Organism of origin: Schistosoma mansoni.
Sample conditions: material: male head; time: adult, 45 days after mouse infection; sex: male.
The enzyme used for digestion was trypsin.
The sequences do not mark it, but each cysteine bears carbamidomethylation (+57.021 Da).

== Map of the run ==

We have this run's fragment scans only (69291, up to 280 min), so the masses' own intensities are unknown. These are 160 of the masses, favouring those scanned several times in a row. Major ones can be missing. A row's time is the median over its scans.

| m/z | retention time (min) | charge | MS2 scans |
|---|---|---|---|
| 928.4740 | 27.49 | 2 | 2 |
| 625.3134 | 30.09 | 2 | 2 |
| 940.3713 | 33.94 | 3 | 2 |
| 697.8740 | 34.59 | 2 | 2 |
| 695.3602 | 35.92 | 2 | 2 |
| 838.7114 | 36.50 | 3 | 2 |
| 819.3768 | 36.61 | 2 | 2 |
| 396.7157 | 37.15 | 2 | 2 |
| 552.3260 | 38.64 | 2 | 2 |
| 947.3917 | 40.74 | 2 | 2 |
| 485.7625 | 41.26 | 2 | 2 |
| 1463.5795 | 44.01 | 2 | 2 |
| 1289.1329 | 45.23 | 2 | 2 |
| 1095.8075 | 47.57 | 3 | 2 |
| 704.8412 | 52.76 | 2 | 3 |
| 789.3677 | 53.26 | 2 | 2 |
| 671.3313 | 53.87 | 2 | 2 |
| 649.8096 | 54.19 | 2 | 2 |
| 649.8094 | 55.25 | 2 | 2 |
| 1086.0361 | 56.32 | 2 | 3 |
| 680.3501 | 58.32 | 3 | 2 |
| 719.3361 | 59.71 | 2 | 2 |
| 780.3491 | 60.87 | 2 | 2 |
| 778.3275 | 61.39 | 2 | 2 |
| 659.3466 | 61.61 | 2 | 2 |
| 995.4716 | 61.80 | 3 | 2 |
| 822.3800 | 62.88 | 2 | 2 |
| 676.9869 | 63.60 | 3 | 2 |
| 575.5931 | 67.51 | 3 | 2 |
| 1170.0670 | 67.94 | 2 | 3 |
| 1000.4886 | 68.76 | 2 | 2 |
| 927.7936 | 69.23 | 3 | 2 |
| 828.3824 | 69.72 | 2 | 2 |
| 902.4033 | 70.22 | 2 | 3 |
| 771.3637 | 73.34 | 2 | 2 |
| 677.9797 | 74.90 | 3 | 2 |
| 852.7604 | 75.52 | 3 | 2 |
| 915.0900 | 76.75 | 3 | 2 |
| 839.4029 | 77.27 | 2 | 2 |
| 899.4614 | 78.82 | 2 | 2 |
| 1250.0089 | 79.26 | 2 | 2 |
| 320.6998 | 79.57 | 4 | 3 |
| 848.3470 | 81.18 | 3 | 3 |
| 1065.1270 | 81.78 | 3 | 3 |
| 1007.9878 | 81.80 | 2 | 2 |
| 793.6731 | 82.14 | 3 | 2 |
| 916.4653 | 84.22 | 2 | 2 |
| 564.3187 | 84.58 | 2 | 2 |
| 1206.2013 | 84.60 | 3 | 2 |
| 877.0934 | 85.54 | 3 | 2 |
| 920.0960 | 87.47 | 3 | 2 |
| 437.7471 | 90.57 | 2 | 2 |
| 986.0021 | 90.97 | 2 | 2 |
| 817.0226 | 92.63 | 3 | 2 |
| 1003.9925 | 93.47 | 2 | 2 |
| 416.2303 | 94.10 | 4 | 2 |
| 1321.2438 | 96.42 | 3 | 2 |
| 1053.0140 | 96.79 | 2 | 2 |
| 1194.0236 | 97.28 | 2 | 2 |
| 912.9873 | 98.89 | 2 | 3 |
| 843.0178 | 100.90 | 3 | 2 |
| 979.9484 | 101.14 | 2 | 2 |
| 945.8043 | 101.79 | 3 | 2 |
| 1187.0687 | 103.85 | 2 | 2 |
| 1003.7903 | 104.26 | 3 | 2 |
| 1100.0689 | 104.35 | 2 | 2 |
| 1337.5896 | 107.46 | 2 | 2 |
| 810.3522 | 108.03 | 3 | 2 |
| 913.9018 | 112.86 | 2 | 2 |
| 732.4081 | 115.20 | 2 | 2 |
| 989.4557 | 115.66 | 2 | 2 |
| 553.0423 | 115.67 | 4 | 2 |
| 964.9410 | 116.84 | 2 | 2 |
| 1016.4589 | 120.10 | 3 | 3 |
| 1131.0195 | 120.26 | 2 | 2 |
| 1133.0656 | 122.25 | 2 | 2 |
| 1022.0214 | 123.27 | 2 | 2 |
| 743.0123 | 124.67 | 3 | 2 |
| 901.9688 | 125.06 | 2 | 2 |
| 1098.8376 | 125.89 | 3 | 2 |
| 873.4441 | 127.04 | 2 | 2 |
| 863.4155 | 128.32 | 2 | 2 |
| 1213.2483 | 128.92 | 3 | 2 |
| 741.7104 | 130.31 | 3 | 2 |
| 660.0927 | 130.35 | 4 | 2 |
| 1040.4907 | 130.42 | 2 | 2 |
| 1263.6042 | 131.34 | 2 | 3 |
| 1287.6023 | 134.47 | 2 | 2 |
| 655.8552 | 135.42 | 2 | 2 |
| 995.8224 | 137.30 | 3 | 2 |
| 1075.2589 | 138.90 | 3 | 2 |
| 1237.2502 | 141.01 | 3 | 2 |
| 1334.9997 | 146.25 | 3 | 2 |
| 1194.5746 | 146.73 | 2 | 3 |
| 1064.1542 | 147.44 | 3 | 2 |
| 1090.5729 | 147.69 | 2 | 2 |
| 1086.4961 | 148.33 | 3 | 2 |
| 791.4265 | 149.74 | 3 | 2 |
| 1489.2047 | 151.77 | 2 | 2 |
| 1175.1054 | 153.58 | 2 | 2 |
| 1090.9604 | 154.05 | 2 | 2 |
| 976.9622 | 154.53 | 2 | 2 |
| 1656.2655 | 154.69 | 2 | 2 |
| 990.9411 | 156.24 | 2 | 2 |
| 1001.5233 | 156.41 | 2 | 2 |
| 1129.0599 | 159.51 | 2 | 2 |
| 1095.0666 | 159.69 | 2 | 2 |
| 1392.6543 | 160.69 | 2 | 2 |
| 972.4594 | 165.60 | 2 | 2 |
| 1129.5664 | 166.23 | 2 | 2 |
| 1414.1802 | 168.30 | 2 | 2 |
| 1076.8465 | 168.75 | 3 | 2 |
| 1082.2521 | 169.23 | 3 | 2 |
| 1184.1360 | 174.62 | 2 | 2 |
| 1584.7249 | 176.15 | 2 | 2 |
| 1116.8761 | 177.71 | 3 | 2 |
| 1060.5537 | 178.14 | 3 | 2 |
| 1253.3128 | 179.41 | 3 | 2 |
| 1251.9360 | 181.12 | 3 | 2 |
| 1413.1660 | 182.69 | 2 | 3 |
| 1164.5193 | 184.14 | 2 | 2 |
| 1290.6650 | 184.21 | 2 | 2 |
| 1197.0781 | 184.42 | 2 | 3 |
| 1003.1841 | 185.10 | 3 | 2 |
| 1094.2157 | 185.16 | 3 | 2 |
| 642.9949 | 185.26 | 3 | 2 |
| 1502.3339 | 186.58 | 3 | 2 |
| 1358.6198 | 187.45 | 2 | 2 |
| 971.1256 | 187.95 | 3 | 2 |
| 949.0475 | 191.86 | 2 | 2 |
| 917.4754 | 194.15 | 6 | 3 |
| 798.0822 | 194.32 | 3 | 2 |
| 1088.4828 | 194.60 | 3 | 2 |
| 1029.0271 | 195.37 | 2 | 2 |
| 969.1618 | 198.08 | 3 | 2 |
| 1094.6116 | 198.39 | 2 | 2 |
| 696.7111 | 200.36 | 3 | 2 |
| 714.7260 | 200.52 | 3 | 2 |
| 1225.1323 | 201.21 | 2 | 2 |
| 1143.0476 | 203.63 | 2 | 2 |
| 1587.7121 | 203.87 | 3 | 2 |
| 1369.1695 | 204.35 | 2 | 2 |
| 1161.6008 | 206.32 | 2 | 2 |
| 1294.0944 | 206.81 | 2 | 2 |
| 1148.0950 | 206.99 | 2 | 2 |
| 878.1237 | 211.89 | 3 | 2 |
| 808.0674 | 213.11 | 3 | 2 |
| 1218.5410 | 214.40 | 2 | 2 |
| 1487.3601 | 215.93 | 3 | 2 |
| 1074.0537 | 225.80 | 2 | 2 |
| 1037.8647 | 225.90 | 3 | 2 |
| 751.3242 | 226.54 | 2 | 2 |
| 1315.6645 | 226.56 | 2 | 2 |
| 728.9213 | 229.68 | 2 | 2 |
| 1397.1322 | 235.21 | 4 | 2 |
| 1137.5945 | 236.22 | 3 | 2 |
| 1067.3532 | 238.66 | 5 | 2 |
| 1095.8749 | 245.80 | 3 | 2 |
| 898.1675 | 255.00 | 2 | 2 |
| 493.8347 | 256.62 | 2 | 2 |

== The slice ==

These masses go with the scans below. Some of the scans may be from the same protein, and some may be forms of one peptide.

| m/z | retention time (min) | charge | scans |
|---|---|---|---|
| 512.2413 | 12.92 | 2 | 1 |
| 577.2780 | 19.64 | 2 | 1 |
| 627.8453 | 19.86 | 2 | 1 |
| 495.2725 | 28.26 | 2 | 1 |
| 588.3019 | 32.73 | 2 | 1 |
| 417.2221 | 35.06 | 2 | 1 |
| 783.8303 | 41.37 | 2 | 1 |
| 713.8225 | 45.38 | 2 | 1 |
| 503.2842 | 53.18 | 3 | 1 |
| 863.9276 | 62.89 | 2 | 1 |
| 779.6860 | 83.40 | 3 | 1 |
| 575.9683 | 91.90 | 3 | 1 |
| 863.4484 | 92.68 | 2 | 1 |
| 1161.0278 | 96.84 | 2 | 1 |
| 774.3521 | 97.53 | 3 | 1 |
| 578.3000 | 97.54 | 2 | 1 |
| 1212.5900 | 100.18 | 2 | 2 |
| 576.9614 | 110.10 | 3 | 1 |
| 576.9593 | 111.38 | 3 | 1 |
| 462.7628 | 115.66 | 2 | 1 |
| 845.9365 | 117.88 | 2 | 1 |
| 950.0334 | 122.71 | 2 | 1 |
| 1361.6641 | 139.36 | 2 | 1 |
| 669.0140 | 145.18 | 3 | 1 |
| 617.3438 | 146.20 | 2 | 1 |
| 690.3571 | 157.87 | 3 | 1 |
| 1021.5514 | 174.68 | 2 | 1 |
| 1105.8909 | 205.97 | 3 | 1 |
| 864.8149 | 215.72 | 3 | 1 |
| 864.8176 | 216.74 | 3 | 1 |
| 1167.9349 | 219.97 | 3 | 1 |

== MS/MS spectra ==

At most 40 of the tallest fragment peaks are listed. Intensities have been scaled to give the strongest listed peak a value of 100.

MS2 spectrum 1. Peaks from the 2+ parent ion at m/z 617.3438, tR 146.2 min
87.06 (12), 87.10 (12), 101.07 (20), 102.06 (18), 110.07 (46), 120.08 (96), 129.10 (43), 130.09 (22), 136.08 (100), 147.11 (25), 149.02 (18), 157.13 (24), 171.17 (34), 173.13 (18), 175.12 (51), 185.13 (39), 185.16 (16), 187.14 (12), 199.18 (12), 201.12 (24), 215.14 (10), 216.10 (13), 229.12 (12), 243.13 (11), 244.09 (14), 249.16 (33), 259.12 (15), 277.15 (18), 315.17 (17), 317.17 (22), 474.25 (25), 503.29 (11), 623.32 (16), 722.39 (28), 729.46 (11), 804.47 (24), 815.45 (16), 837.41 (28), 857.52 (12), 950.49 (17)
Peaks accounted for:
147.11  y1 +K
815.45  y7
185.13  b2 +IA
129.10  y1-18
130.09  y1-17
157.13  a2
101.07  imm Q
102.06  imm E
120.08  imm F
Possible peptides:
1. IASFIQEQGIK | strong, 90%
From: Glutamate--cysteine ligase (A0A3Q0KCJ1)

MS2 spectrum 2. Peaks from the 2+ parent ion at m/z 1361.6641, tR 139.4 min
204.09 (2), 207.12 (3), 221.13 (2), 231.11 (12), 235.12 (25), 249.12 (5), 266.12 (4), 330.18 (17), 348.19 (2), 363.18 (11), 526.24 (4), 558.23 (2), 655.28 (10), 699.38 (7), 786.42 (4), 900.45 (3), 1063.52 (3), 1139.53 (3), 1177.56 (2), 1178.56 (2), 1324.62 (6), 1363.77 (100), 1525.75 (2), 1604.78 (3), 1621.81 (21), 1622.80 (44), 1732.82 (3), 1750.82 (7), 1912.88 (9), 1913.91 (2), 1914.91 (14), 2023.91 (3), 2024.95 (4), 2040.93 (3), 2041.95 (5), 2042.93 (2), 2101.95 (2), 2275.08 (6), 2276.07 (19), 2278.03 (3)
Peaks accounted for:
699.38  y6
786.42  y7 +S
900.45  y8 +N
1063.52  y9 +Y
1177.56  y10 +N
1324.62  y11 +F
1621.81  y14 +PSL
1750.82  y15 +E
1913.91  y16 +Y
2041.95  y17 +Q
2276.07  y19 +PH
249.12  b2 +FT
348.19  b3 +V
1604.78  y14-17
1732.82  y15-18
2023.91  y17-18
2024.95  y17-17
231.11  b2-18
330.18  b3-18
221.13  a2
363.18  internal PHQ
526.24  internal PHQY
558.23  internal HQYE
655.28  internal PHQYE
1178.56  y10 M+1
Possible peptides:
1. FTVVPHQYEPSLFNYNSPNVVDR | very strong, 99%
From: Epidermal growth factor receptor kinase substrate eps8-related protein (A0A5K4ED01)

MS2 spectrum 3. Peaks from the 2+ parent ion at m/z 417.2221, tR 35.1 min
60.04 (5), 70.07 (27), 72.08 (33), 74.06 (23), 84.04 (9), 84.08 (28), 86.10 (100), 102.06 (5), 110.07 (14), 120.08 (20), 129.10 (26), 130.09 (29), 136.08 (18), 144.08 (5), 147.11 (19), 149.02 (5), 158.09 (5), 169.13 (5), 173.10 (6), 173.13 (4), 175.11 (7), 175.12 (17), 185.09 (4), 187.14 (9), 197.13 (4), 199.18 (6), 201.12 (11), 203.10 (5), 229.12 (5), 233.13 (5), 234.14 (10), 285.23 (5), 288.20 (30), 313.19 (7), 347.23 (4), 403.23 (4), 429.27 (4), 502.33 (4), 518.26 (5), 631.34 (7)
Peaks accounted for:
175.12  y1 +R
288.20  y2 +L
403.23  y3 +D
518.26  y4 +D
631.34  y5 +I
203.10  b2 +TT
158.09  y1-17
185.09  b2-18
74.06  a1
175.11  a2
86.10  imm L/I
Possible peptides:
1. TTIDDLR | very strong, 99%
From: Putative serine/arginine rich splicing factor (G4VBT2)

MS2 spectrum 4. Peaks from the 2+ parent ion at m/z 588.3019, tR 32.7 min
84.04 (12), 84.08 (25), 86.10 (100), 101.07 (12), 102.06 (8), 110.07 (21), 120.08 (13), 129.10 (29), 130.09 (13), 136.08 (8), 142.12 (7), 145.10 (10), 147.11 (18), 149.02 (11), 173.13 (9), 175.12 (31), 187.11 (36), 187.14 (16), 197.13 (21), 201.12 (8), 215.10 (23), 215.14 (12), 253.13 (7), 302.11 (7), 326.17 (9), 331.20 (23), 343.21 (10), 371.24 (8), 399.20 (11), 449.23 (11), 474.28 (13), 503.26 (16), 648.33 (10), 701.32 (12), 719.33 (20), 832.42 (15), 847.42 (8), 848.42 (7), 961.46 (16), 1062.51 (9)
Peaks accounted for:
175.12  y1 +R
503.26  y4 +EQA
719.33  y6 +TD
832.42  y7 +L
961.46  y8 +E
1062.51  y9 +T
215.14  b2 +IT
701.32  y6-18
197.13  b2-18
326.17  b3-18
187.14  a2
84.04  imm E-18
86.10  imm L/I
101.07  imm Q
102.06  imm E
Possible peptides:
1. ITELTDEQAR | strong, 90%
From: Adenosylhomocysteinase (A0A3Q0KJH3)

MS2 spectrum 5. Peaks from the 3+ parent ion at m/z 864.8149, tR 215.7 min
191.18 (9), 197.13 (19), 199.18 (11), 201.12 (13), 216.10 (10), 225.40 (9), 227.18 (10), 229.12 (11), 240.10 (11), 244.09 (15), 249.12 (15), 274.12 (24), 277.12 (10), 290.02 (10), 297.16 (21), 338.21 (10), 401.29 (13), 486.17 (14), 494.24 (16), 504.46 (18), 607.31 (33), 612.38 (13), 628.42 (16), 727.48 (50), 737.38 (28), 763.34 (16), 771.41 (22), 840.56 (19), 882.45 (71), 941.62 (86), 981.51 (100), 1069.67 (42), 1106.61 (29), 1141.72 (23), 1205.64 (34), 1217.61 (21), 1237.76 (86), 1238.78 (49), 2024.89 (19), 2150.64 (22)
Peaks accounted for:
401.29  y3 +LLR
628.42  y5 +NL
727.48  y6 +V
840.56  y7 +L
941.62  y8 +T
1069.67  y9 +Q
1237.76  y11 +PA
244.09  b2 +NE
494.24  b4 +IH
607.31  b5 +L
882.45  b7 +FQ
981.51  b8 +V
216.10  a2
199.18  internal LL-28
227.18  internal LL
297.16  internal PAQ
Possible peptides:
1. NEIHLFQVLTCPAQTLVNLLLR | very strong, 99%
From: Epidermal growth factor receptor kinase substrate eps8-related protein (A0A5K4ED01)

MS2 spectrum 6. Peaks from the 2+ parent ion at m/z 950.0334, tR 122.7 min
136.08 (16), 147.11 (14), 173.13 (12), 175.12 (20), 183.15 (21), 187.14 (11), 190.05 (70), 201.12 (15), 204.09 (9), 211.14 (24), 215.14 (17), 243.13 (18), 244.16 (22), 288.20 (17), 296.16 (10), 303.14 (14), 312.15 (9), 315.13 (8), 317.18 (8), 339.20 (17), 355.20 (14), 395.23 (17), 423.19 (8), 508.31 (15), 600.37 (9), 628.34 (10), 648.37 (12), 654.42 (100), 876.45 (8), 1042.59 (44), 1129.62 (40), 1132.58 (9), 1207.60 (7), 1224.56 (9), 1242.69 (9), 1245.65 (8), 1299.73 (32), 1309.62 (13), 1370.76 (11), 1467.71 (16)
Peaks accounted for:
147.11  y1 +K
654.42  y6
211.14  b2 +IP
1245.65  b12
183.15  a2
296.16  internal PPT
339.20  internal PLQ
395.23  internal PPTV
508.31  internal PPTVI
136.08  imm Y
Possible peptides:
1. IPLQTSSGGYQLPPTVIK | weak, 60%
2. none of these | weak, 40%
From: Epidermal growth factor receptor kinase substrate eps8-related protein (A0A5K4ED01), if the peptide is right

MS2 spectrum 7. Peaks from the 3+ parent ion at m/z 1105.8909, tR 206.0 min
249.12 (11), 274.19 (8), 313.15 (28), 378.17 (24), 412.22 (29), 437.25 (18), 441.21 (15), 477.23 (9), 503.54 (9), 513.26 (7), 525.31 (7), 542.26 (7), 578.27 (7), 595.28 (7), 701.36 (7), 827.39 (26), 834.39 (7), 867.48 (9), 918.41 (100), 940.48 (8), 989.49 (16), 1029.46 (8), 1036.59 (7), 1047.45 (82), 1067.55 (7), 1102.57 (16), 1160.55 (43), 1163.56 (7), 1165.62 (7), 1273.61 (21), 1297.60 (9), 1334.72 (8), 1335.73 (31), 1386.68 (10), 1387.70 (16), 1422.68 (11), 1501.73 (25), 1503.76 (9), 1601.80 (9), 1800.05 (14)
Peaks accounted for:
274.19  y2 +VR
437.25  y3 +Y
701.36  y5 +YT
918.41  y7 +GC
1047.45  y8 +E
1160.55  y9 +L
1273.61  y10 +L
1501.73  y12 +DL
249.12  b2 +TF
378.17  b3 +E
477.23  b4 +V
578.27  b5 +T
989.49  b9
1102.57  b10 +L
1029.46  y8-18
313.15  internal PTN
412.22  internal PTNV
441.21  internal PNTQ
Possible peptides:
1. TFEVTPTNVLPNTQTAVDLLLEGCYTYVR at M+1 | strong, 85%
2. TFEVTPTNVLPN(+0.98)TQTAVDLLLEGCYTYVR | very weak, 10%
From: Epidermal growth factor receptor kinase substrate eps8-related protein (A0A5K4ED01)

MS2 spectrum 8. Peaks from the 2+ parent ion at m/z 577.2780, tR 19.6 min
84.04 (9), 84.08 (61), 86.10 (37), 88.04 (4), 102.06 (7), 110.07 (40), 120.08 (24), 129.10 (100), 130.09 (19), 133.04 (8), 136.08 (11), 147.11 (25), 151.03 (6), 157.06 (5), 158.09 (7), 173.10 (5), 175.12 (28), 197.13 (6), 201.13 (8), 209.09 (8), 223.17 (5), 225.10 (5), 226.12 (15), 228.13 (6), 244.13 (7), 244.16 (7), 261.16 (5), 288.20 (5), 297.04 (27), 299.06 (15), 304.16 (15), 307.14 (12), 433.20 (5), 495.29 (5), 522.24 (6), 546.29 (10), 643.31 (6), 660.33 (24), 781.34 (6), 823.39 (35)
Peaks accounted for:
175.12  y1 +R
304.16  y2 +E
433.20  y3 +E
546.29  y4 +I
660.33  y5 +N
823.39  y6 +Y
158.09  y1-17
643.31  y5-17
84.04  imm E-18
84.08  imm K-17
86.10  imm L/I
88.04  imm D
102.06  imm E
136.08  imm Y
Possible peptides:
1. SDKYNIEER | very strong, 99%
From: Adenosylhomocysteinase (A0A3Q0KJH3)

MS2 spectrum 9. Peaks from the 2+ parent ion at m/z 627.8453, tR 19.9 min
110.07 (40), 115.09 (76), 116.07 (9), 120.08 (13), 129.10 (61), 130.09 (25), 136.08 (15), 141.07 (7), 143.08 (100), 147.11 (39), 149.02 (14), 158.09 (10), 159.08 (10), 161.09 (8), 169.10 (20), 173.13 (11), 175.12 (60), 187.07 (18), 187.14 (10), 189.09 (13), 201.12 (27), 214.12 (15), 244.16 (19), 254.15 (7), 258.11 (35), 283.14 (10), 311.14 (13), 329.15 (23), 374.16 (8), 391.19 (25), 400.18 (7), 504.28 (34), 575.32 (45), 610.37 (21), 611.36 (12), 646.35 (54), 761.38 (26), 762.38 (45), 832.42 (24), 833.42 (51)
Peaks accounted for:
147.11  y1 +K
189.09  b2 +ST
129.10  y1-18
130.09  y1-17
575.32  y10-18^2
161.09  a2
110.07  imm H
Possible peptides:
1. STLNSHQQLVK | weak, 60%
2. none of these | weak, 40%
From: Enhancer of mRNA-decapping protein 4 (A0A3Q0KRM3), if the peptide is right

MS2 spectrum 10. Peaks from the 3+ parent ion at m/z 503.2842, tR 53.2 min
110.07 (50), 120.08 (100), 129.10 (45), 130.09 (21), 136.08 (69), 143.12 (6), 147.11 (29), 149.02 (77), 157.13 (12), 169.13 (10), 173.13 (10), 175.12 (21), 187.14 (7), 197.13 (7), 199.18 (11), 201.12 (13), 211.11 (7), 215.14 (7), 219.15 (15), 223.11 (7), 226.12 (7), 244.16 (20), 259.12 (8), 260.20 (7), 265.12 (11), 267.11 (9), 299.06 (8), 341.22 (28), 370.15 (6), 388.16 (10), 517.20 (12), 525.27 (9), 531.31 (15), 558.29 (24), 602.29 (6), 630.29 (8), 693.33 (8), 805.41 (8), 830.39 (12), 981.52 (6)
Peaks accounted for:
147.11  y1 +K
531.31  y5
129.10  y1-18
130.09  y1-17
265.12  a2
136.08  imm Y
Possible peptides:
1. YETTLLQKPVSTK | weak, 60%
2. none of these | weak, 40%
From: LEM domain-containing protein (G4LWE7), if the peptide is right

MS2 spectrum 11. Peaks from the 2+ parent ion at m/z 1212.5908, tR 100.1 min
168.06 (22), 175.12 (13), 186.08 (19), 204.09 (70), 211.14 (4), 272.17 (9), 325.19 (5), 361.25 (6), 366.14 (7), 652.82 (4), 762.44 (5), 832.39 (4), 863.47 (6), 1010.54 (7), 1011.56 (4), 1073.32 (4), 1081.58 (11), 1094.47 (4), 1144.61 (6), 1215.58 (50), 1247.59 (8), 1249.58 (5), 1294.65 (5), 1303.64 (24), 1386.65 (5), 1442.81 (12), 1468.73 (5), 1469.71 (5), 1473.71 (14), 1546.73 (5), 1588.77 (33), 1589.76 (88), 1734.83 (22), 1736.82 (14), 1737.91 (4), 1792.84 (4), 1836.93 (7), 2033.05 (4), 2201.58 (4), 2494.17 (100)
Peaks accounted for:
361.25  y3 +TLK
762.44  y7
863.47  y8 +T
1010.54  y9 +F
1081.58  y10 +A
1836.93  y17
Possible peptides:
1. GSNNTNPSQSDQLAFTSSQVTLK | strong, 90%
From: Adenosylhomocysteinase (A0A3Q0KJH3)

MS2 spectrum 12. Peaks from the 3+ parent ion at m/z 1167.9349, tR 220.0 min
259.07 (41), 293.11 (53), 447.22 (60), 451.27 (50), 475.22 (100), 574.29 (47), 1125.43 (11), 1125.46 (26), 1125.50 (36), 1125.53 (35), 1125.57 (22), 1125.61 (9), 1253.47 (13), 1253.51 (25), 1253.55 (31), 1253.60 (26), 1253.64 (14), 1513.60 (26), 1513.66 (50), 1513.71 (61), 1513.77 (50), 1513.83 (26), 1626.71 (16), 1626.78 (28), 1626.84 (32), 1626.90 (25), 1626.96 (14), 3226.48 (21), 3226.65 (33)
Peaks accounted for:
1125.53  y9
1253.60  y10 +Q
1626.84  y13 +LFI
1513.83  b14
574.29  internal PDYVV
Possible peptides:
1. SNIAQSTIYPLLPDYVVLFIQSNLTNEYER at M+1 | weak, 50%
2. SN(+0.98)IAQSTIYPLLPDYVVLFIQSNLTNEYER | very weak, 5%
3. none of these | weak, 45%
From: Epidermal growth factor receptor kinase substrate eps8-related protein (A0A5K4ED01), if the peptide is right

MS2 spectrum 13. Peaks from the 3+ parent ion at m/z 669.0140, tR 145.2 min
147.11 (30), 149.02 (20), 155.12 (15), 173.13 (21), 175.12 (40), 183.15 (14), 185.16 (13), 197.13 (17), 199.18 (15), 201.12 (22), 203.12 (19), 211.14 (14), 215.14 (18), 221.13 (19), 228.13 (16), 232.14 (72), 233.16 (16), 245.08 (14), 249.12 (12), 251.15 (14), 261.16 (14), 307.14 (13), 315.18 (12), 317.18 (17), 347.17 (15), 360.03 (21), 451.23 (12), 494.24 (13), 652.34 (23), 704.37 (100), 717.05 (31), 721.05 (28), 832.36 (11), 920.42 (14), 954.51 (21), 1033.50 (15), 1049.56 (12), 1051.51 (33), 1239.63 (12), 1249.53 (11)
Peaks accounted for:
175.12  y1 +R
232.14  y2 +G
347.17  y3 +N(+0.98)
494.24  y4 +F
704.37  y6 +PL
954.51  y8 +HL
1051.51  b9
920.42  b8-18
1033.50  b9-18
Possible peptides:
1. KMDEYVATLHLPLFN(+0.98)GR | strong, 90%
From: Adenosylhomocysteinase (A0A3Q0KJH3)

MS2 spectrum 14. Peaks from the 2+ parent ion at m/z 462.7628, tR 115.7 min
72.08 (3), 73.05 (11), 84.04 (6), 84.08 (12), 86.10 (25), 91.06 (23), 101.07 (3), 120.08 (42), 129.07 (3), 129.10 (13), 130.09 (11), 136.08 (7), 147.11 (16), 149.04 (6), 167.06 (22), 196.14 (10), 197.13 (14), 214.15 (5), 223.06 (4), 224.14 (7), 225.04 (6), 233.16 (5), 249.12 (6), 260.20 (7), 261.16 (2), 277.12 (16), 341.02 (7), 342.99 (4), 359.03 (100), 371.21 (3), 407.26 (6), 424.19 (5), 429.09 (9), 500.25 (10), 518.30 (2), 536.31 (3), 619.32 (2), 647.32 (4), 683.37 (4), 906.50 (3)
Peaks accounted for:
147.11  y1 +K
260.20  y2 +L
407.26  y3 +F
536.31  y4 +E
683.37  y5 +F
129.10  y1-18
130.09  y1-17
518.30  y4-18
224.14  b2-18
371.21  b3-18
500.25  b4-18
647.32  b5-18
101.07  a1
214.15  a2
424.19  internal FEF
84.04  imm E-18
84.08  imm K-17
86.10  imm L/I
120.08  imm F
Possible peptides:
1. QLFEFLK | very strong, 99%
From: Epidermal growth factor receptor kinase substrate eps8-related protein (A0A5K4ED01)

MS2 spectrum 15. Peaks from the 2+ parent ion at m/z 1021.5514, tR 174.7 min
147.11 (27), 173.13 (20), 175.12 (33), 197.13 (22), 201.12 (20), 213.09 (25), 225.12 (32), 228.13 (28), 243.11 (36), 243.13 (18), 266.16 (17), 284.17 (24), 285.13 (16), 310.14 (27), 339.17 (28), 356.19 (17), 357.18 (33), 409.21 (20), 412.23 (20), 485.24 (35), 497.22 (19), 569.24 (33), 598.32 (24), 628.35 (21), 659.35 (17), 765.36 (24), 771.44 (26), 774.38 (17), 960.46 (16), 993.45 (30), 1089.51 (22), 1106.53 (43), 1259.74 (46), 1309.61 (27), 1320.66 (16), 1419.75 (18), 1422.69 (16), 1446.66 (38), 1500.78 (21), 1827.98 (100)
Peaks accounted for:
147.11  y1 +K
1259.74  y11
1827.98  y16
1320.66  b12
197.13  b2-18
765.36  b7-18
310.14  internal PPD
409.21  internal PPDV
569.24  internal PPDVC
Possible peptides:
1. ITPPDVCPVNNLLTFTIK | strong, 90%
From: Epidermal growth factor receptor kinase substrate eps8-related protein (A0A5K4ED01)

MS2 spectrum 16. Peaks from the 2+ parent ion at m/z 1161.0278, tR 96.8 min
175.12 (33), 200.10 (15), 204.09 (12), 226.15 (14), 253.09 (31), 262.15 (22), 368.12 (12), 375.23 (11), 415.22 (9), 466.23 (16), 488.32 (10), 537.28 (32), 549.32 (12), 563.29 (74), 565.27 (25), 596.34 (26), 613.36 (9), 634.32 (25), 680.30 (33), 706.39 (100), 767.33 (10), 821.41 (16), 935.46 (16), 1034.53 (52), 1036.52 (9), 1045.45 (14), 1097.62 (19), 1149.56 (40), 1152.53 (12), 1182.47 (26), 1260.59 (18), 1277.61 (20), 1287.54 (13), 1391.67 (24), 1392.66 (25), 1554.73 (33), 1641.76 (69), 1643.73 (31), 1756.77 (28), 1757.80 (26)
Peaks accounted for:
175.12  y1 +R
262.15  y2 +S
375.23  y3 +I
488.32  y4 +L
706.39  y6 +SM
821.41  y7 +D
935.46  y8 +N
1034.53  y9 +V
1149.56  y10 +D
1277.61  y11 +Q
1391.67  y12 +N
1554.73  y13 +Y
1641.76  y14 +S
1756.77  y15 +D
200.10  b3 +AGA
565.27  b6 +LDH
680.30  b7 +D
767.33  b8 +S
1260.59  y11-17
537.28  a6
1152.53  parent-17^2
253.09  internal DH
368.12  internal DHD
Possible peptides:
1. AGALDHDSYNQDVNDSMLISR | very strong, 99%
From: Epidermal growth factor receptor kinase substrate eps8-related protein (A0A5K4ED01)

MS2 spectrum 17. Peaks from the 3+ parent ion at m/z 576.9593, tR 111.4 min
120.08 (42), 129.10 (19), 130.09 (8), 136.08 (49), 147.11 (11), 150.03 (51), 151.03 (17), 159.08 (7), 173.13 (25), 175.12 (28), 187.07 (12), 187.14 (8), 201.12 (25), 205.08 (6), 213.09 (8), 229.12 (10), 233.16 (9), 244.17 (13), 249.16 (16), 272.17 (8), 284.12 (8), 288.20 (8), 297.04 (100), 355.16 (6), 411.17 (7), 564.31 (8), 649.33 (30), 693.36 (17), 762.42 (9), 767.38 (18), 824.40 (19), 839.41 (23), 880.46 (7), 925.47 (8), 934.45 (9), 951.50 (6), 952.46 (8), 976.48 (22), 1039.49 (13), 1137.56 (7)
Peaks accounted for:
175.12  y1 +R
272.17  y2 +P
767.38  y6
880.46  y7 +I
951.50  y8 +A
1137.56  y10 +DA
201.12  b2 +SL
173.13  a2
284.12  internal PDA
355.16  internal PDAA
120.08  imm F
Possible peptides:
1. SLFFPDAAITQEHPR | very strong, 99%
From: Glutamate--cysteine ligase (A0A3Q0KCJ1)

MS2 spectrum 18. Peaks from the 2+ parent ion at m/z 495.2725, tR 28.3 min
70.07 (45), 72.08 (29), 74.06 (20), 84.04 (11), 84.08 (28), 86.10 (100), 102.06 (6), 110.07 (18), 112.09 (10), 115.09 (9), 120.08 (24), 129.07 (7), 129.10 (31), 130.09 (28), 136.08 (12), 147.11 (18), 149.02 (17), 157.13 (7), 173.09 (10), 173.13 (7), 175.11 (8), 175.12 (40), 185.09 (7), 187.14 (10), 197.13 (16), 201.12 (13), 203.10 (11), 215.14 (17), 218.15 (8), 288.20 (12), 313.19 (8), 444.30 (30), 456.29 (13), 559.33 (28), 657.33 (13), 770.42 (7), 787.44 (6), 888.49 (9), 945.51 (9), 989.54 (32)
Compared with scan 3, the neutral mass is about 156.10 Da heavier. Recurring here: that scan's b2 and y1. Moved by the same mass: that scan's y2 to 444.30 (y3 here), y3 to 559.33 (y4 here), y5 to 787.44 (y6 here).
Peaks accounted for:
175.12  y1 +R
444.30  y3 +LR
559.33  y4 +D
787.44  y6 +ID
888.49  y7 +T
203.10  b2 +TT
657.33  y5-17
770.42  y6-17
185.09  b2-18
74.06  a1
175.11  a2
989.54  parent
86.10  imm L/I
112.09  imm R-17
Possible peptides:
1. TTIDDLRR | very strong, 99%
From: Putative serine/arginine rich splicing factor (G4VBT2)

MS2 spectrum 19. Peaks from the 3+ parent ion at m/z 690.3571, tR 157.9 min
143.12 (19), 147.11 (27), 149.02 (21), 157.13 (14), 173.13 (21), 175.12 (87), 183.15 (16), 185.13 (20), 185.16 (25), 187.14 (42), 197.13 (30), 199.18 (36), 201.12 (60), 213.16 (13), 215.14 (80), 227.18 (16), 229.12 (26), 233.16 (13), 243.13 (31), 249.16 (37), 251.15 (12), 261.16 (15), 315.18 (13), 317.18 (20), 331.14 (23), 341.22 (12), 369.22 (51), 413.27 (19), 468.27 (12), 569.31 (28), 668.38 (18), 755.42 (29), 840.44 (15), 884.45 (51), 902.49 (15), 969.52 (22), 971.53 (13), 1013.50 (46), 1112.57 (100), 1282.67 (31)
Peaks accounted for:
175.12  y1 +R
468.27  y4 +GVH
569.31  y5 +T
668.38  y6 +V
755.42  y7 +S
884.45  y8 +E
1013.50  y9 +E
1112.57  y10 +V
1282.67  y12 +GI
243.13  b2 +EL
215.14  a2
173.13  internal VT-28
185.16  internal IV-28
199.18  internal LL-28
201.12  internal VT
213.16  internal IV
227.18  internal LL
229.12  internal VE
331.14  internal GIC
Possible peptides:
1. ELLTGICGIVEESVTGVHR | strong, 90%
From: Adenosylhomocysteinase (A0A3Q0KJH3)

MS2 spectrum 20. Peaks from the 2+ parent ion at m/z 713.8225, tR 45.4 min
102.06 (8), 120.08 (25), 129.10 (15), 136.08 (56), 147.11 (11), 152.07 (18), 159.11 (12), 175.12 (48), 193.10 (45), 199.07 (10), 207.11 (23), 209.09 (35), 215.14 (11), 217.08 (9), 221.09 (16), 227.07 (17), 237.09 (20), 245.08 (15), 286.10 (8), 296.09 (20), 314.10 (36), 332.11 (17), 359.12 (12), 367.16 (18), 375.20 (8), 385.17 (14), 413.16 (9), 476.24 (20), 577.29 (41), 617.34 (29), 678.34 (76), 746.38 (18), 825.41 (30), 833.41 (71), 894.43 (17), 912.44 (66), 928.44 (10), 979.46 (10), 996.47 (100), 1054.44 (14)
Peaks accounted for:
175.12  y1 +R
617.34  y5
746.38  y6 +E
833.41  y7 +S
996.47  y8 +Y
245.08  b2 +ED
332.11  b3 +S
227.07  b2-18
314.10  b3-18
413.16  b4-18
102.06  a1
217.08  a2
136.08  imm Y
Possible peptides:
1. EDSVYSESQINR | very strong, 99%
From: Epidermal growth factor receptor kinase substrate eps8-related protein (A0A5K4ED01)

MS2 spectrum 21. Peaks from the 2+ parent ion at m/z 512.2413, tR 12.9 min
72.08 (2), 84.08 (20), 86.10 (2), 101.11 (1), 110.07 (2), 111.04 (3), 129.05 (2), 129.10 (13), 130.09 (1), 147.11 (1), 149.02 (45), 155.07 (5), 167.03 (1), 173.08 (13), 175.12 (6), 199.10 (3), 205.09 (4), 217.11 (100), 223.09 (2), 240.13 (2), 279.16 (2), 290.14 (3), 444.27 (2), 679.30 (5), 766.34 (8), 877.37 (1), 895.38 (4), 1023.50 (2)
Peaks accounted for:
175.12  y1 +R
290.14  y2 +D
679.30  y5 +PYE
766.34  y6 +S
895.38  y7 +E
877.37  y7-18
240.13  b2-18
101.11  a1
84.08  imm K-17
Possible peptides:
1. KESPYEDR | strong, 90%
From: Epidermal growth factor receptor kinase substrate eps8-related protein (A0A5K4ED01)

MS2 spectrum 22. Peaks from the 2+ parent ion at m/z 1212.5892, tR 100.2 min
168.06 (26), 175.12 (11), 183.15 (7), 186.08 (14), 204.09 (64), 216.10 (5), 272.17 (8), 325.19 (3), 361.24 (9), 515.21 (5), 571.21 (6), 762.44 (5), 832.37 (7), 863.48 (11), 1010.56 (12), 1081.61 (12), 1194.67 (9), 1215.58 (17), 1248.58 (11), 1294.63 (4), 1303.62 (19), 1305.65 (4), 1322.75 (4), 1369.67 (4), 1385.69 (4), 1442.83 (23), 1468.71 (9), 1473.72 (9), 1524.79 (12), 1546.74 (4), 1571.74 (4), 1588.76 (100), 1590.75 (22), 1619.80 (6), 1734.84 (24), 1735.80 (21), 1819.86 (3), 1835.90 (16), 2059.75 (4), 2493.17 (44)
Same precursor as scan 11 and at about the same time. Recurring here: scan 11's y3, y7, y8 and y9.
Peaks accounted for:
361.24  y3 +TLK
762.44  y7
863.48  y8 +T
1010.56  y9 +F
1081.61  y10 +A
1194.67  y11 +L
1322.75  y12 +Q
1524.79  y14 +SD
571.21  b6-17
Possible peptides:
1. GSNNTNPSQSDQLAFTSSQVTLK | strong, 90%
From: Adenosylhomocysteinase (A0A3Q0KJH3)

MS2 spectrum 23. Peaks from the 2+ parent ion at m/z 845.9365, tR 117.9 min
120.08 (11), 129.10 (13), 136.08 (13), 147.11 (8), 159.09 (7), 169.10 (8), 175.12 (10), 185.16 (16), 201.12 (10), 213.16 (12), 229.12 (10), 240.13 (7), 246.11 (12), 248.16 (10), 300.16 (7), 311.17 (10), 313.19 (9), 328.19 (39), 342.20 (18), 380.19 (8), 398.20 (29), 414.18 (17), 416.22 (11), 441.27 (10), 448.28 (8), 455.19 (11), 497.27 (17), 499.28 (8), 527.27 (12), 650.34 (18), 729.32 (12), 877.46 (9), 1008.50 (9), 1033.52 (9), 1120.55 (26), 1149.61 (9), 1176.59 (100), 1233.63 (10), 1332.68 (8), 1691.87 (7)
Peaks accounted for:
147.11  y1 +K
248.16  y2 +T
448.28  y4 +SI
650.34  y6 +SD
877.46  y8 +NI
1008.50  y9 +M
1176.59  y11 +PA
1332.68  y13 +GV
246.11  b3 +SGT
416.22  b5 +LG
129.10  y1-18
398.20  b5-18
497.27  b6-18
169.10  internal PA
201.12  internal IS
414.18  internal PAMN
527.27  internal PAMNI
Possible peptides:
1. SGTLGVPAMNISDSITK | very strong, 99%
From: Adenosylhomocysteinase (A0A3Q0KJH3)

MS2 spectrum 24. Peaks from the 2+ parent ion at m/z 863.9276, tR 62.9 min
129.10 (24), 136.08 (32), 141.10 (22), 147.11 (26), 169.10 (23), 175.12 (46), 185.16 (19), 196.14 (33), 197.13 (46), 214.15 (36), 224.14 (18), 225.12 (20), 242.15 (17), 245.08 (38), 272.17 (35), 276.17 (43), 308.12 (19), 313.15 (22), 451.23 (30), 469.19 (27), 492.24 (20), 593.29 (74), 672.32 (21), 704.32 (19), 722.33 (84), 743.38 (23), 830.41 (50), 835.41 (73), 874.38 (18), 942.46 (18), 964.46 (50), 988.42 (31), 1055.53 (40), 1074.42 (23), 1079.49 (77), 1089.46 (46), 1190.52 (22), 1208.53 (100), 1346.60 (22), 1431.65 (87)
Peaks accounted for:
147.11  y1 +K
672.32  y6
874.38  y8 +SD
988.42  y9 +N
1089.46  y10 +T
1346.60  y13 +GSL
1055.53  b11
129.10  y1-18
185.16  a2
136.08  imm Y
Possible peptides:
1. LVPAGSLTNSDSTSSYK | strong, 90%
From: Adenosylhomocysteinase (A0A3Q0KJH3)

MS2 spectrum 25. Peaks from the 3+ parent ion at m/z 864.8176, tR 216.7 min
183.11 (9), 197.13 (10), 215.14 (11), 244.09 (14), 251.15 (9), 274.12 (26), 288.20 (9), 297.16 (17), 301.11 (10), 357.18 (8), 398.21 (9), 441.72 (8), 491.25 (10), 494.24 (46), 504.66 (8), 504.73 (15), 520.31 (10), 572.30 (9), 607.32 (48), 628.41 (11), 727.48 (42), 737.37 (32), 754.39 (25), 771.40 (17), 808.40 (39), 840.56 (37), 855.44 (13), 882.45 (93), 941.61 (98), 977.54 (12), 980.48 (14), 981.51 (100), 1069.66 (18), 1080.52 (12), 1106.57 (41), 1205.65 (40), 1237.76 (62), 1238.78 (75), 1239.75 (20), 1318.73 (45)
The same precursor as scan 5. The peaks in common include scan 5's b7, b8, y5, y6, y7, y8, y9 and y11.
Peaks accounted for:
288.20  y2 +LR
628.41  y5 +NLL
727.48  y6 +V
840.56  y7 +L
941.61  y8 +T
1069.66  y9 +Q
1237.76  y11 +PA
244.09  b2 +NE
357.18  b3 +I
494.24  b4 +H
607.32  b5 +L
754.39  b6 +F
882.45  b7 +Q
441.72  b7^2
981.51  b8 +V
491.25  b8^2
737.37  b6-17
197.13  internal LT-18
215.14  internal LT
251.15  internal IH
297.16  internal PAQ
Possible peptides:
1. NEIHLFQVLTCPAQTLVNLLLR | very strong, 99%
From: Epidermal growth factor receptor kinase substrate eps8-related protein (A0A5K4ED01)

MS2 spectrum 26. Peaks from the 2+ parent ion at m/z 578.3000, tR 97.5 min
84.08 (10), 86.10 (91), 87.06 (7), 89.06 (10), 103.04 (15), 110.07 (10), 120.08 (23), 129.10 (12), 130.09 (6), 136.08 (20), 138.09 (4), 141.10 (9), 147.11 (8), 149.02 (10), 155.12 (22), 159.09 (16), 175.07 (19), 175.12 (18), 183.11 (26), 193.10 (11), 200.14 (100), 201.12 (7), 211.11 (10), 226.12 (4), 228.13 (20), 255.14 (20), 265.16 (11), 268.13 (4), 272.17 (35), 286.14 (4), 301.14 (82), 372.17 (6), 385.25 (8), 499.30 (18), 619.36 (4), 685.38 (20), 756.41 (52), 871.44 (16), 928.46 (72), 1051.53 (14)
Peaks accounted for:
175.12  y1 +R
272.17  y2 +P
385.25  y3 +I
499.30  y4 +N
685.38  y5 +W
756.41  y6 +A
871.44  y7 +D
928.46  y8 +G
228.13  b2 +NL
255.14  y2-17
211.11  b2-17
268.13  b3-17
87.06  a1
200.14  a2
286.14  internal LGD
372.17  internal AWN
86.10  imm L/I
159.09  imm W
Possible peptides:
1. NLGDAWNIPR | very strong, 99%
From: Epidermal growth factor receptor kinase substrate eps8-related protein (A0A5K4ED01)

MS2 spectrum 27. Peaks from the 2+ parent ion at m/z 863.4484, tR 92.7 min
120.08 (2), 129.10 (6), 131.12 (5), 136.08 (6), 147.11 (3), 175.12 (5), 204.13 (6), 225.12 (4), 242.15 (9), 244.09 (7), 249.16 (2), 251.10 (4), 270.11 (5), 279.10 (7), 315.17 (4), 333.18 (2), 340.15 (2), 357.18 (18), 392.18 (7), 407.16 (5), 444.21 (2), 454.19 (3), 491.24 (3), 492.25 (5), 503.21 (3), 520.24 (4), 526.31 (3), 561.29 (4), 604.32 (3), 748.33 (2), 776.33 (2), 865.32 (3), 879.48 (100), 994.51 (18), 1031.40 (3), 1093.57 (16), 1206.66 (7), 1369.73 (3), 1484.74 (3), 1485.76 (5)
Peaks accounted for:
175.12  y1 +R
526.31  y4 +HLT
879.48  y8
994.51  y9 +D
1093.57  y10 +V
1206.66  y11 +L
1369.73  y12 +Y
1484.74  y13 +D
242.15  b2 +LQ
357.18  b3 +D
520.24  b4 +Y
225.12  b2-17
340.15  b3-17
503.21  b4-17
492.25  a4
244.09  internal QD
251.10  internal DY-28
279.10  internal DY
392.18  internal DYL
407.16  internal QDY
604.32  internal PNAAHL
136.08  imm Y
Possible peptides:
1. LQDYLVDPNAAHLTR | very strong, 99%
From: Epidermal growth factor receptor kinase substrate eps8-related protein (A0A5K4ED01)

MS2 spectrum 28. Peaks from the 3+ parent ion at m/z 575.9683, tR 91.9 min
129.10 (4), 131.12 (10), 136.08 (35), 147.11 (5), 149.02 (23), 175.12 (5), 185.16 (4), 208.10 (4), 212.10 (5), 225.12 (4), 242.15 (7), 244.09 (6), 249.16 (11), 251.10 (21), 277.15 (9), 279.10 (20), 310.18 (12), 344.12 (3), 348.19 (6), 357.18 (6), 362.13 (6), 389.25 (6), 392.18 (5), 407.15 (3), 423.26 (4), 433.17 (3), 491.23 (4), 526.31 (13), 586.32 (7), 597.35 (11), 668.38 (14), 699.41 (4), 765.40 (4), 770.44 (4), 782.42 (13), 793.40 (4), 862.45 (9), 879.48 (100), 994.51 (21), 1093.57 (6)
Same neutral mass as scan 27, at another charge. Recurring here: that scan's b2, b3, y1, y4, y8, y9 and y10.
Peaks accounted for:
175.12  y1 +R
389.25  y3 +LT
526.31  y4 +H
597.35  y5 +A
668.38  y6 +A
782.42  y7 +N
879.48  y8 +P
994.51  y9 +D
1093.57  y10 +V
242.15  b2 +LQ
357.18  b3 +D
765.40  y7-17
862.45  y8-17
225.12  b2-17
212.10  internal PN
244.09  internal QD
249.16  internal YL-28
251.10  internal DY-28
277.15  internal YL
279.10  internal DY
392.18  internal DYL
407.15  internal QDY
491.23  internal PNAAH
136.08  imm Y
Possible peptides:
1. LQDYLVDPNAAHLTR | very strong, 99%
From: Epidermal growth factor receptor kinase substrate eps8-related protein (A0A5K4ED01)
Further peaks fit a co-eluting peptide: ESYAIYIYK [z=2] - y1 147.11, y2 310.18, y3 423.26, y4 586.32, y5 699.41, y6 770.44

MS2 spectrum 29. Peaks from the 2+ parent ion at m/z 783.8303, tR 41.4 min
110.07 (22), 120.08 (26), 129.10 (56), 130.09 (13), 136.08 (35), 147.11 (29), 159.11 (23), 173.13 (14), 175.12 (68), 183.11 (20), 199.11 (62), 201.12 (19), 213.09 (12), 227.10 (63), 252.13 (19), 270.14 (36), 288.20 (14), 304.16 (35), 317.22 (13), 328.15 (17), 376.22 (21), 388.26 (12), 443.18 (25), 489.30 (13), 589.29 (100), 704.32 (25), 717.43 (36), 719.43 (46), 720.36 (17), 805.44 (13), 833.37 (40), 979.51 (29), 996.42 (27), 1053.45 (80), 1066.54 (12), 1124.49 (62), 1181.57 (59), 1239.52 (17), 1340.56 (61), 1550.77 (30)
Peaks accounted for:
175.12  y1 +R
304.16  y2 +E
589.29  y5 +GVE
704.32  y6 +D
833.37  y7 +E
996.42  y8 +Y
1053.45  y9 +G
1124.49  y10 +A
1239.52  y11 +D
1340.56  y12 +T
227.10  b2 +PE
328.15  b3 +T
443.18  b4 +D
199.11  a2
136.08  imm Y
Possible peptides:
1. PETDAGYEDGVEER | very strong, 99%
From: Putative retinoblastoma-binding protein 4 (Rbbp4) (A0A3Q0KVE1)

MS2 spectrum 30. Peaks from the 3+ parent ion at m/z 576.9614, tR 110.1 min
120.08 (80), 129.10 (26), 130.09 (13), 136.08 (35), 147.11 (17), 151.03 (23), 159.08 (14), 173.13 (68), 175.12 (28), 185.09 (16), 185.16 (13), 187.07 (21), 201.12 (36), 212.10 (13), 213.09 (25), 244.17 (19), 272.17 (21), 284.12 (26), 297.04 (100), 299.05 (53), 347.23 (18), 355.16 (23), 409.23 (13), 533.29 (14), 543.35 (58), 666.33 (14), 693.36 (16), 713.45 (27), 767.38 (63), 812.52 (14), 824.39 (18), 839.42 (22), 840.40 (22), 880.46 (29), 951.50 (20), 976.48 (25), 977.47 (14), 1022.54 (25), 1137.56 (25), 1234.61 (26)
Same precursor as scan 17. The peaks in common include that scan's b2, y1, y2, y6, y7, y8 and y10.
Peaks accounted for:
175.12  y1 +R
272.17  y2 +P
409.23  y3 +H
666.33  y5 +QE
767.38  y6 +T
880.46  y7 +I
951.50  y8 +A
1022.54  y9 +A
1137.56  y10 +D
1234.61  y11 +P
201.12  b2 +SL
173.13  a2
284.12  internal PDA
355.16  internal PDAA
120.08  imm F
Possible peptides:
1. SLFFPDAAITQEHPR | very strong, 99%
From: Glutamate--cysteine ligase (A0A3Q0KCJ1)
Further peaks fit a co-eluting peptide: QTLVGIPVSLK [z=2] - y1 147.11, y3 347.23, y5 543.35, y7 713.45, y8 812.52

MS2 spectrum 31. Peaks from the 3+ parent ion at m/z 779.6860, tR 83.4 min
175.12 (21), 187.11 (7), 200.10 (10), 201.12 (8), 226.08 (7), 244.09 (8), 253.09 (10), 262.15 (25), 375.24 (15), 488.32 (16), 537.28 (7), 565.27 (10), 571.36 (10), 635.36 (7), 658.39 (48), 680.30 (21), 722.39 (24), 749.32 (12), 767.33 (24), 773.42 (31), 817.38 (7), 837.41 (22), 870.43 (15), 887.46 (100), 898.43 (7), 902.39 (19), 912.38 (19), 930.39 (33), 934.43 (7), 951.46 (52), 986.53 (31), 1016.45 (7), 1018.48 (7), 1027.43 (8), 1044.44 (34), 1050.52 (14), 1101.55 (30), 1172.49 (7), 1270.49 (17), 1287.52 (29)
Against scan 16, the neutral mass is about 16.00 Da heavier. The peaks in common include that scan's b3, b6, b7, b8, y1, y2, y3 and y4. Shifted by that mass: scan 16's y6 to 722.39, y7 to 837.41, y8 to 951.46, y9 to 1050.52.
Peaks accounted for:
175.12  y1 +R
262.15  y2 +S
375.24  y3 +I
488.32  y4 +L
635.36  y5 +M(+15.99)
722.39  y6 +S
837.41  y7 +D
951.46  y8 +N
1050.52  y9 +V
200.10  b3 +AGA
565.27  b6 +LDH
680.30  b7 +D
767.33  b8 +S
930.39  b9 +Y
1044.44  b10 +N
1172.49  b11 +Q
1287.52  b12 +D
571.36  y5-64
658.39  y6-64
773.42  y7-64
887.46  y8-64
934.43  y8-17
986.53  y9-64
1101.55  y10-64
749.32  b8-18
912.38  b9-18
1270.49  b12-17
537.28  a6
902.39  a9
201.12  internal IS
244.09  internal QD
253.09  internal DH
Possible peptides:
1. AGALDHDSYNQDVNDSM(+15.99)LISR | very strong, 99%
From: Epidermal growth factor receptor kinase substrate eps8-related protein (A0A5K4ED01)

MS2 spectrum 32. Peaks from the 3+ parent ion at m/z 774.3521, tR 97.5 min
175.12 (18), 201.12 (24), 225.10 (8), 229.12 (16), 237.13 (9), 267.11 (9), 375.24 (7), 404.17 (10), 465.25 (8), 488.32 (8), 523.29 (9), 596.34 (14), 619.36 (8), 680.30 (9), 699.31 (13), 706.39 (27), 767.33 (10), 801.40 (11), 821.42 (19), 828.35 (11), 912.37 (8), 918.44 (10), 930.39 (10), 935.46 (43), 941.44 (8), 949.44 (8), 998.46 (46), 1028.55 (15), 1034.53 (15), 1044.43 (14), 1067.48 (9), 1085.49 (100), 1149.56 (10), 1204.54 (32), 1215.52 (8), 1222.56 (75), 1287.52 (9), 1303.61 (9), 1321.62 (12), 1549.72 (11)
The same neutral mass as scan 16, at another charge. Recurring here: scan 16's y1, y3, y4, y6, y7, y8, y9 and y10.
Peaks accounted for:
175.12  y1 +R
375.24  y3 +IS
488.32  y4 +L
619.36  y5 +M
706.39  y6 +S
821.42  y7 +D
935.46  y8 +N
1034.53  y9 +V
1149.56  y10 +D
680.30  b7
767.33  b8 +S
930.39  b9 +Y
1044.43  b10 +N
1287.52  b12 +QD
918.44  y8-17
912.37  b9-18
Possible peptides:
1. AGALDHDSYNQDVNDSMLISR | very strong, 99%
From: Epidermal growth factor receptor kinase substrate eps8-related protein (A0A5K4ED01)

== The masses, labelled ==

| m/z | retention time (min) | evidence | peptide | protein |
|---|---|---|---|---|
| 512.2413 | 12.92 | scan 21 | KESPYEDR | Epidermal growth factor receptor kinase substrate eps8-related protein (A0A5K4ED01) |
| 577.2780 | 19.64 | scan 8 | SDKYNIEER | Adenosylhomocysteinase (A0A3Q0KJH3) |
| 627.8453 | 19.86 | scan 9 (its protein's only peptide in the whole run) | STLNSHQQLVK (uncertain) | Enhancer of mRNA-decapping protein 4 (A0A3Q0KRM3), if the peptide is right (rests on one peptide) |
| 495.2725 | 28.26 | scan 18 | TTIDDLRR | Putative serine/arginine rich splicing factor (G4VBT2) |
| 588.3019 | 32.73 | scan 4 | ITELTDEQAR | Adenosylhomocysteinase (A0A3Q0KJH3) |
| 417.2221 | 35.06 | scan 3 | TTIDDLR | Putative serine/arginine rich splicing factor (G4VBT2) |
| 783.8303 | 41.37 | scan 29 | PETDAGYEDGVEER | Putative retinoblastoma-binding protein 4 (Rbbp4) (A0A3Q0KVE1) |
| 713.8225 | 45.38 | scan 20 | EDSVYSESQINR | Epidermal growth factor receptor kinase substrate eps8-related protein (A0A5K4ED01) |
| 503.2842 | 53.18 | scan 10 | YETTLLQKPVSTK (uncertain) | LEM domain-containing protein (G4LWE7), if the peptide is right |
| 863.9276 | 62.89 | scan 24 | LVPAGSLTNSDSTSSYK | Adenosylhomocysteinase (A0A3Q0KJH3) |
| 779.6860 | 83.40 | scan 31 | AGALDHDSYNQDVNDSM(+15.99)LISR | Epidermal growth factor receptor kinase substrate eps8-related protein (A0A5K4ED01) |
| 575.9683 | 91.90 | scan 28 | LQDYLVDPNAAHLTR | Epidermal growth factor receptor kinase substrate eps8-related protein (A0A5K4ED01) |
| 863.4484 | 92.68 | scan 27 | LQDYLVDPNAAHLTR | Epidermal growth factor receptor kinase substrate eps8-related protein (A0A5K4ED01) |
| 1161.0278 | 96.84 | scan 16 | AGALDHDSYNQDVNDSMLISR | Epidermal growth factor receptor kinase substrate eps8-related protein (A0A5K4ED01) |
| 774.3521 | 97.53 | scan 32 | AGALDHDSYNQDVNDSMLISR | Epidermal growth factor receptor kinase substrate eps8-related protein (A0A5K4ED01) |
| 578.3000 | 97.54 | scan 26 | NLGDAWNIPR | Epidermal growth factor receptor kinase substrate eps8-related protein (A0A5K4ED01) |
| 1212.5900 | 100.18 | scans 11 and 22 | GSNNTNPSQSDQLAFTSSQVTLK | Adenosylhomocysteinase (A0A3Q0KJH3) |
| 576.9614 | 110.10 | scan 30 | SLFFPDAAITQEHPR | Glutamate--cysteine ligase (A0A3Q0KCJ1) |
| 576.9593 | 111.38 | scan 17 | SLFFPDAAITQEHPR | Glutamate--cysteine ligase (A0A3Q0KCJ1) |
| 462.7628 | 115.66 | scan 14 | QLFEFLK | Epidermal growth factor receptor kinase substrate eps8-related protein (A0A5K4ED01) |
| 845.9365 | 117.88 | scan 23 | SGTLGVPAMNISDSITK | Adenosylhomocysteinase (A0A3Q0KJH3) |
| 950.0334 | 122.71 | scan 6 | IPLQTSSGGYQLPPTVIK (uncertain) | Epidermal growth factor receptor kinase substrate eps8-related protein (A0A5K4ED01), if the peptide is right |
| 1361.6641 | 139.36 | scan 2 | FTVVPHQYEPSLFNYNSPNVVDR | Epidermal growth factor receptor kinase substrate eps8-related protein (A0A5K4ED01) |
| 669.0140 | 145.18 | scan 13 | KMDEYVATLHLPLFN(+0.98)GR | Adenosylhomocysteinase (A0A3Q0KJH3) |
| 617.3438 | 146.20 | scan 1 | IASFIQEQGIK | Glutamate--cysteine ligase (A0A3Q0KCJ1) |
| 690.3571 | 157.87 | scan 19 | ELLTGICGIVEESVTGVHR | Adenosylhomocysteinase (A0A3Q0KJH3) |
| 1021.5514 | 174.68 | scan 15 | ITPPDVCPVNNLLTFTIK | Epidermal growth factor receptor kinase substrate eps8-related protein (A0A5K4ED01) |
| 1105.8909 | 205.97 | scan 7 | TFEVTPTNVLPNTQTAVDLLLEGCYTYVR at M+1 | Epidermal growth factor receptor kinase substrate eps8-related protein (A0A5K4ED01) |
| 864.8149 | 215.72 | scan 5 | NEIHLFQVLTCPAQTLVNLLLR | Epidermal growth factor receptor kinase substrate eps8-related protein (A0A5K4ED01) |
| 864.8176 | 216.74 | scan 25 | NEIHLFQVLTCPAQTLVNLLLR | Epidermal growth factor receptor kinase substrate eps8-related protein (A0A5K4ED01) |
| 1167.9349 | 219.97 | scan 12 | SNIAQSTIYPLLPDYVVLFIQSNLTNEYER at M+1 (uncertain) | Epidermal growth factor receptor kinase substrate eps8-related protein (A0A5K4ED01), if the peptide is right |

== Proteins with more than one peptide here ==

- Scans 1, 17 and 30: 2 peptides of Glutamate--cysteine ligase (A0A3Q0KCJ1). These scans cover residues 18-28 and 169-183 of its 696 residues.
- Scans 2, 5, 7, 14, 15, 16, 20, 21, 25, 26, 27, 28, 31 and 32: 10 peptides of Epidermal growth factor receptor kinase substrate eps8-related protein (A0A5K4ED01). These scans cover residues 21-49, 91-108, 120-162, 189-200, 289-310, 357-374 and 384-406 of its 490 residues. Scans 6 and 12 may belong here too.
- Scans 3 and 18: 2 peptides of Putative serine/arginine rich splicing factor (G4VBT2). These scans cover residues 26-33 of its 151 residues.
- Scans 4, 8, 11, 13, 19, 22, 23 and 24: 7 peptides of Adenosylhomocysteinase (A0A3Q0KJH3). These scans cover residues 6-37, 62-78, 290-308, 315-331 and 534-560 of its 577 residues.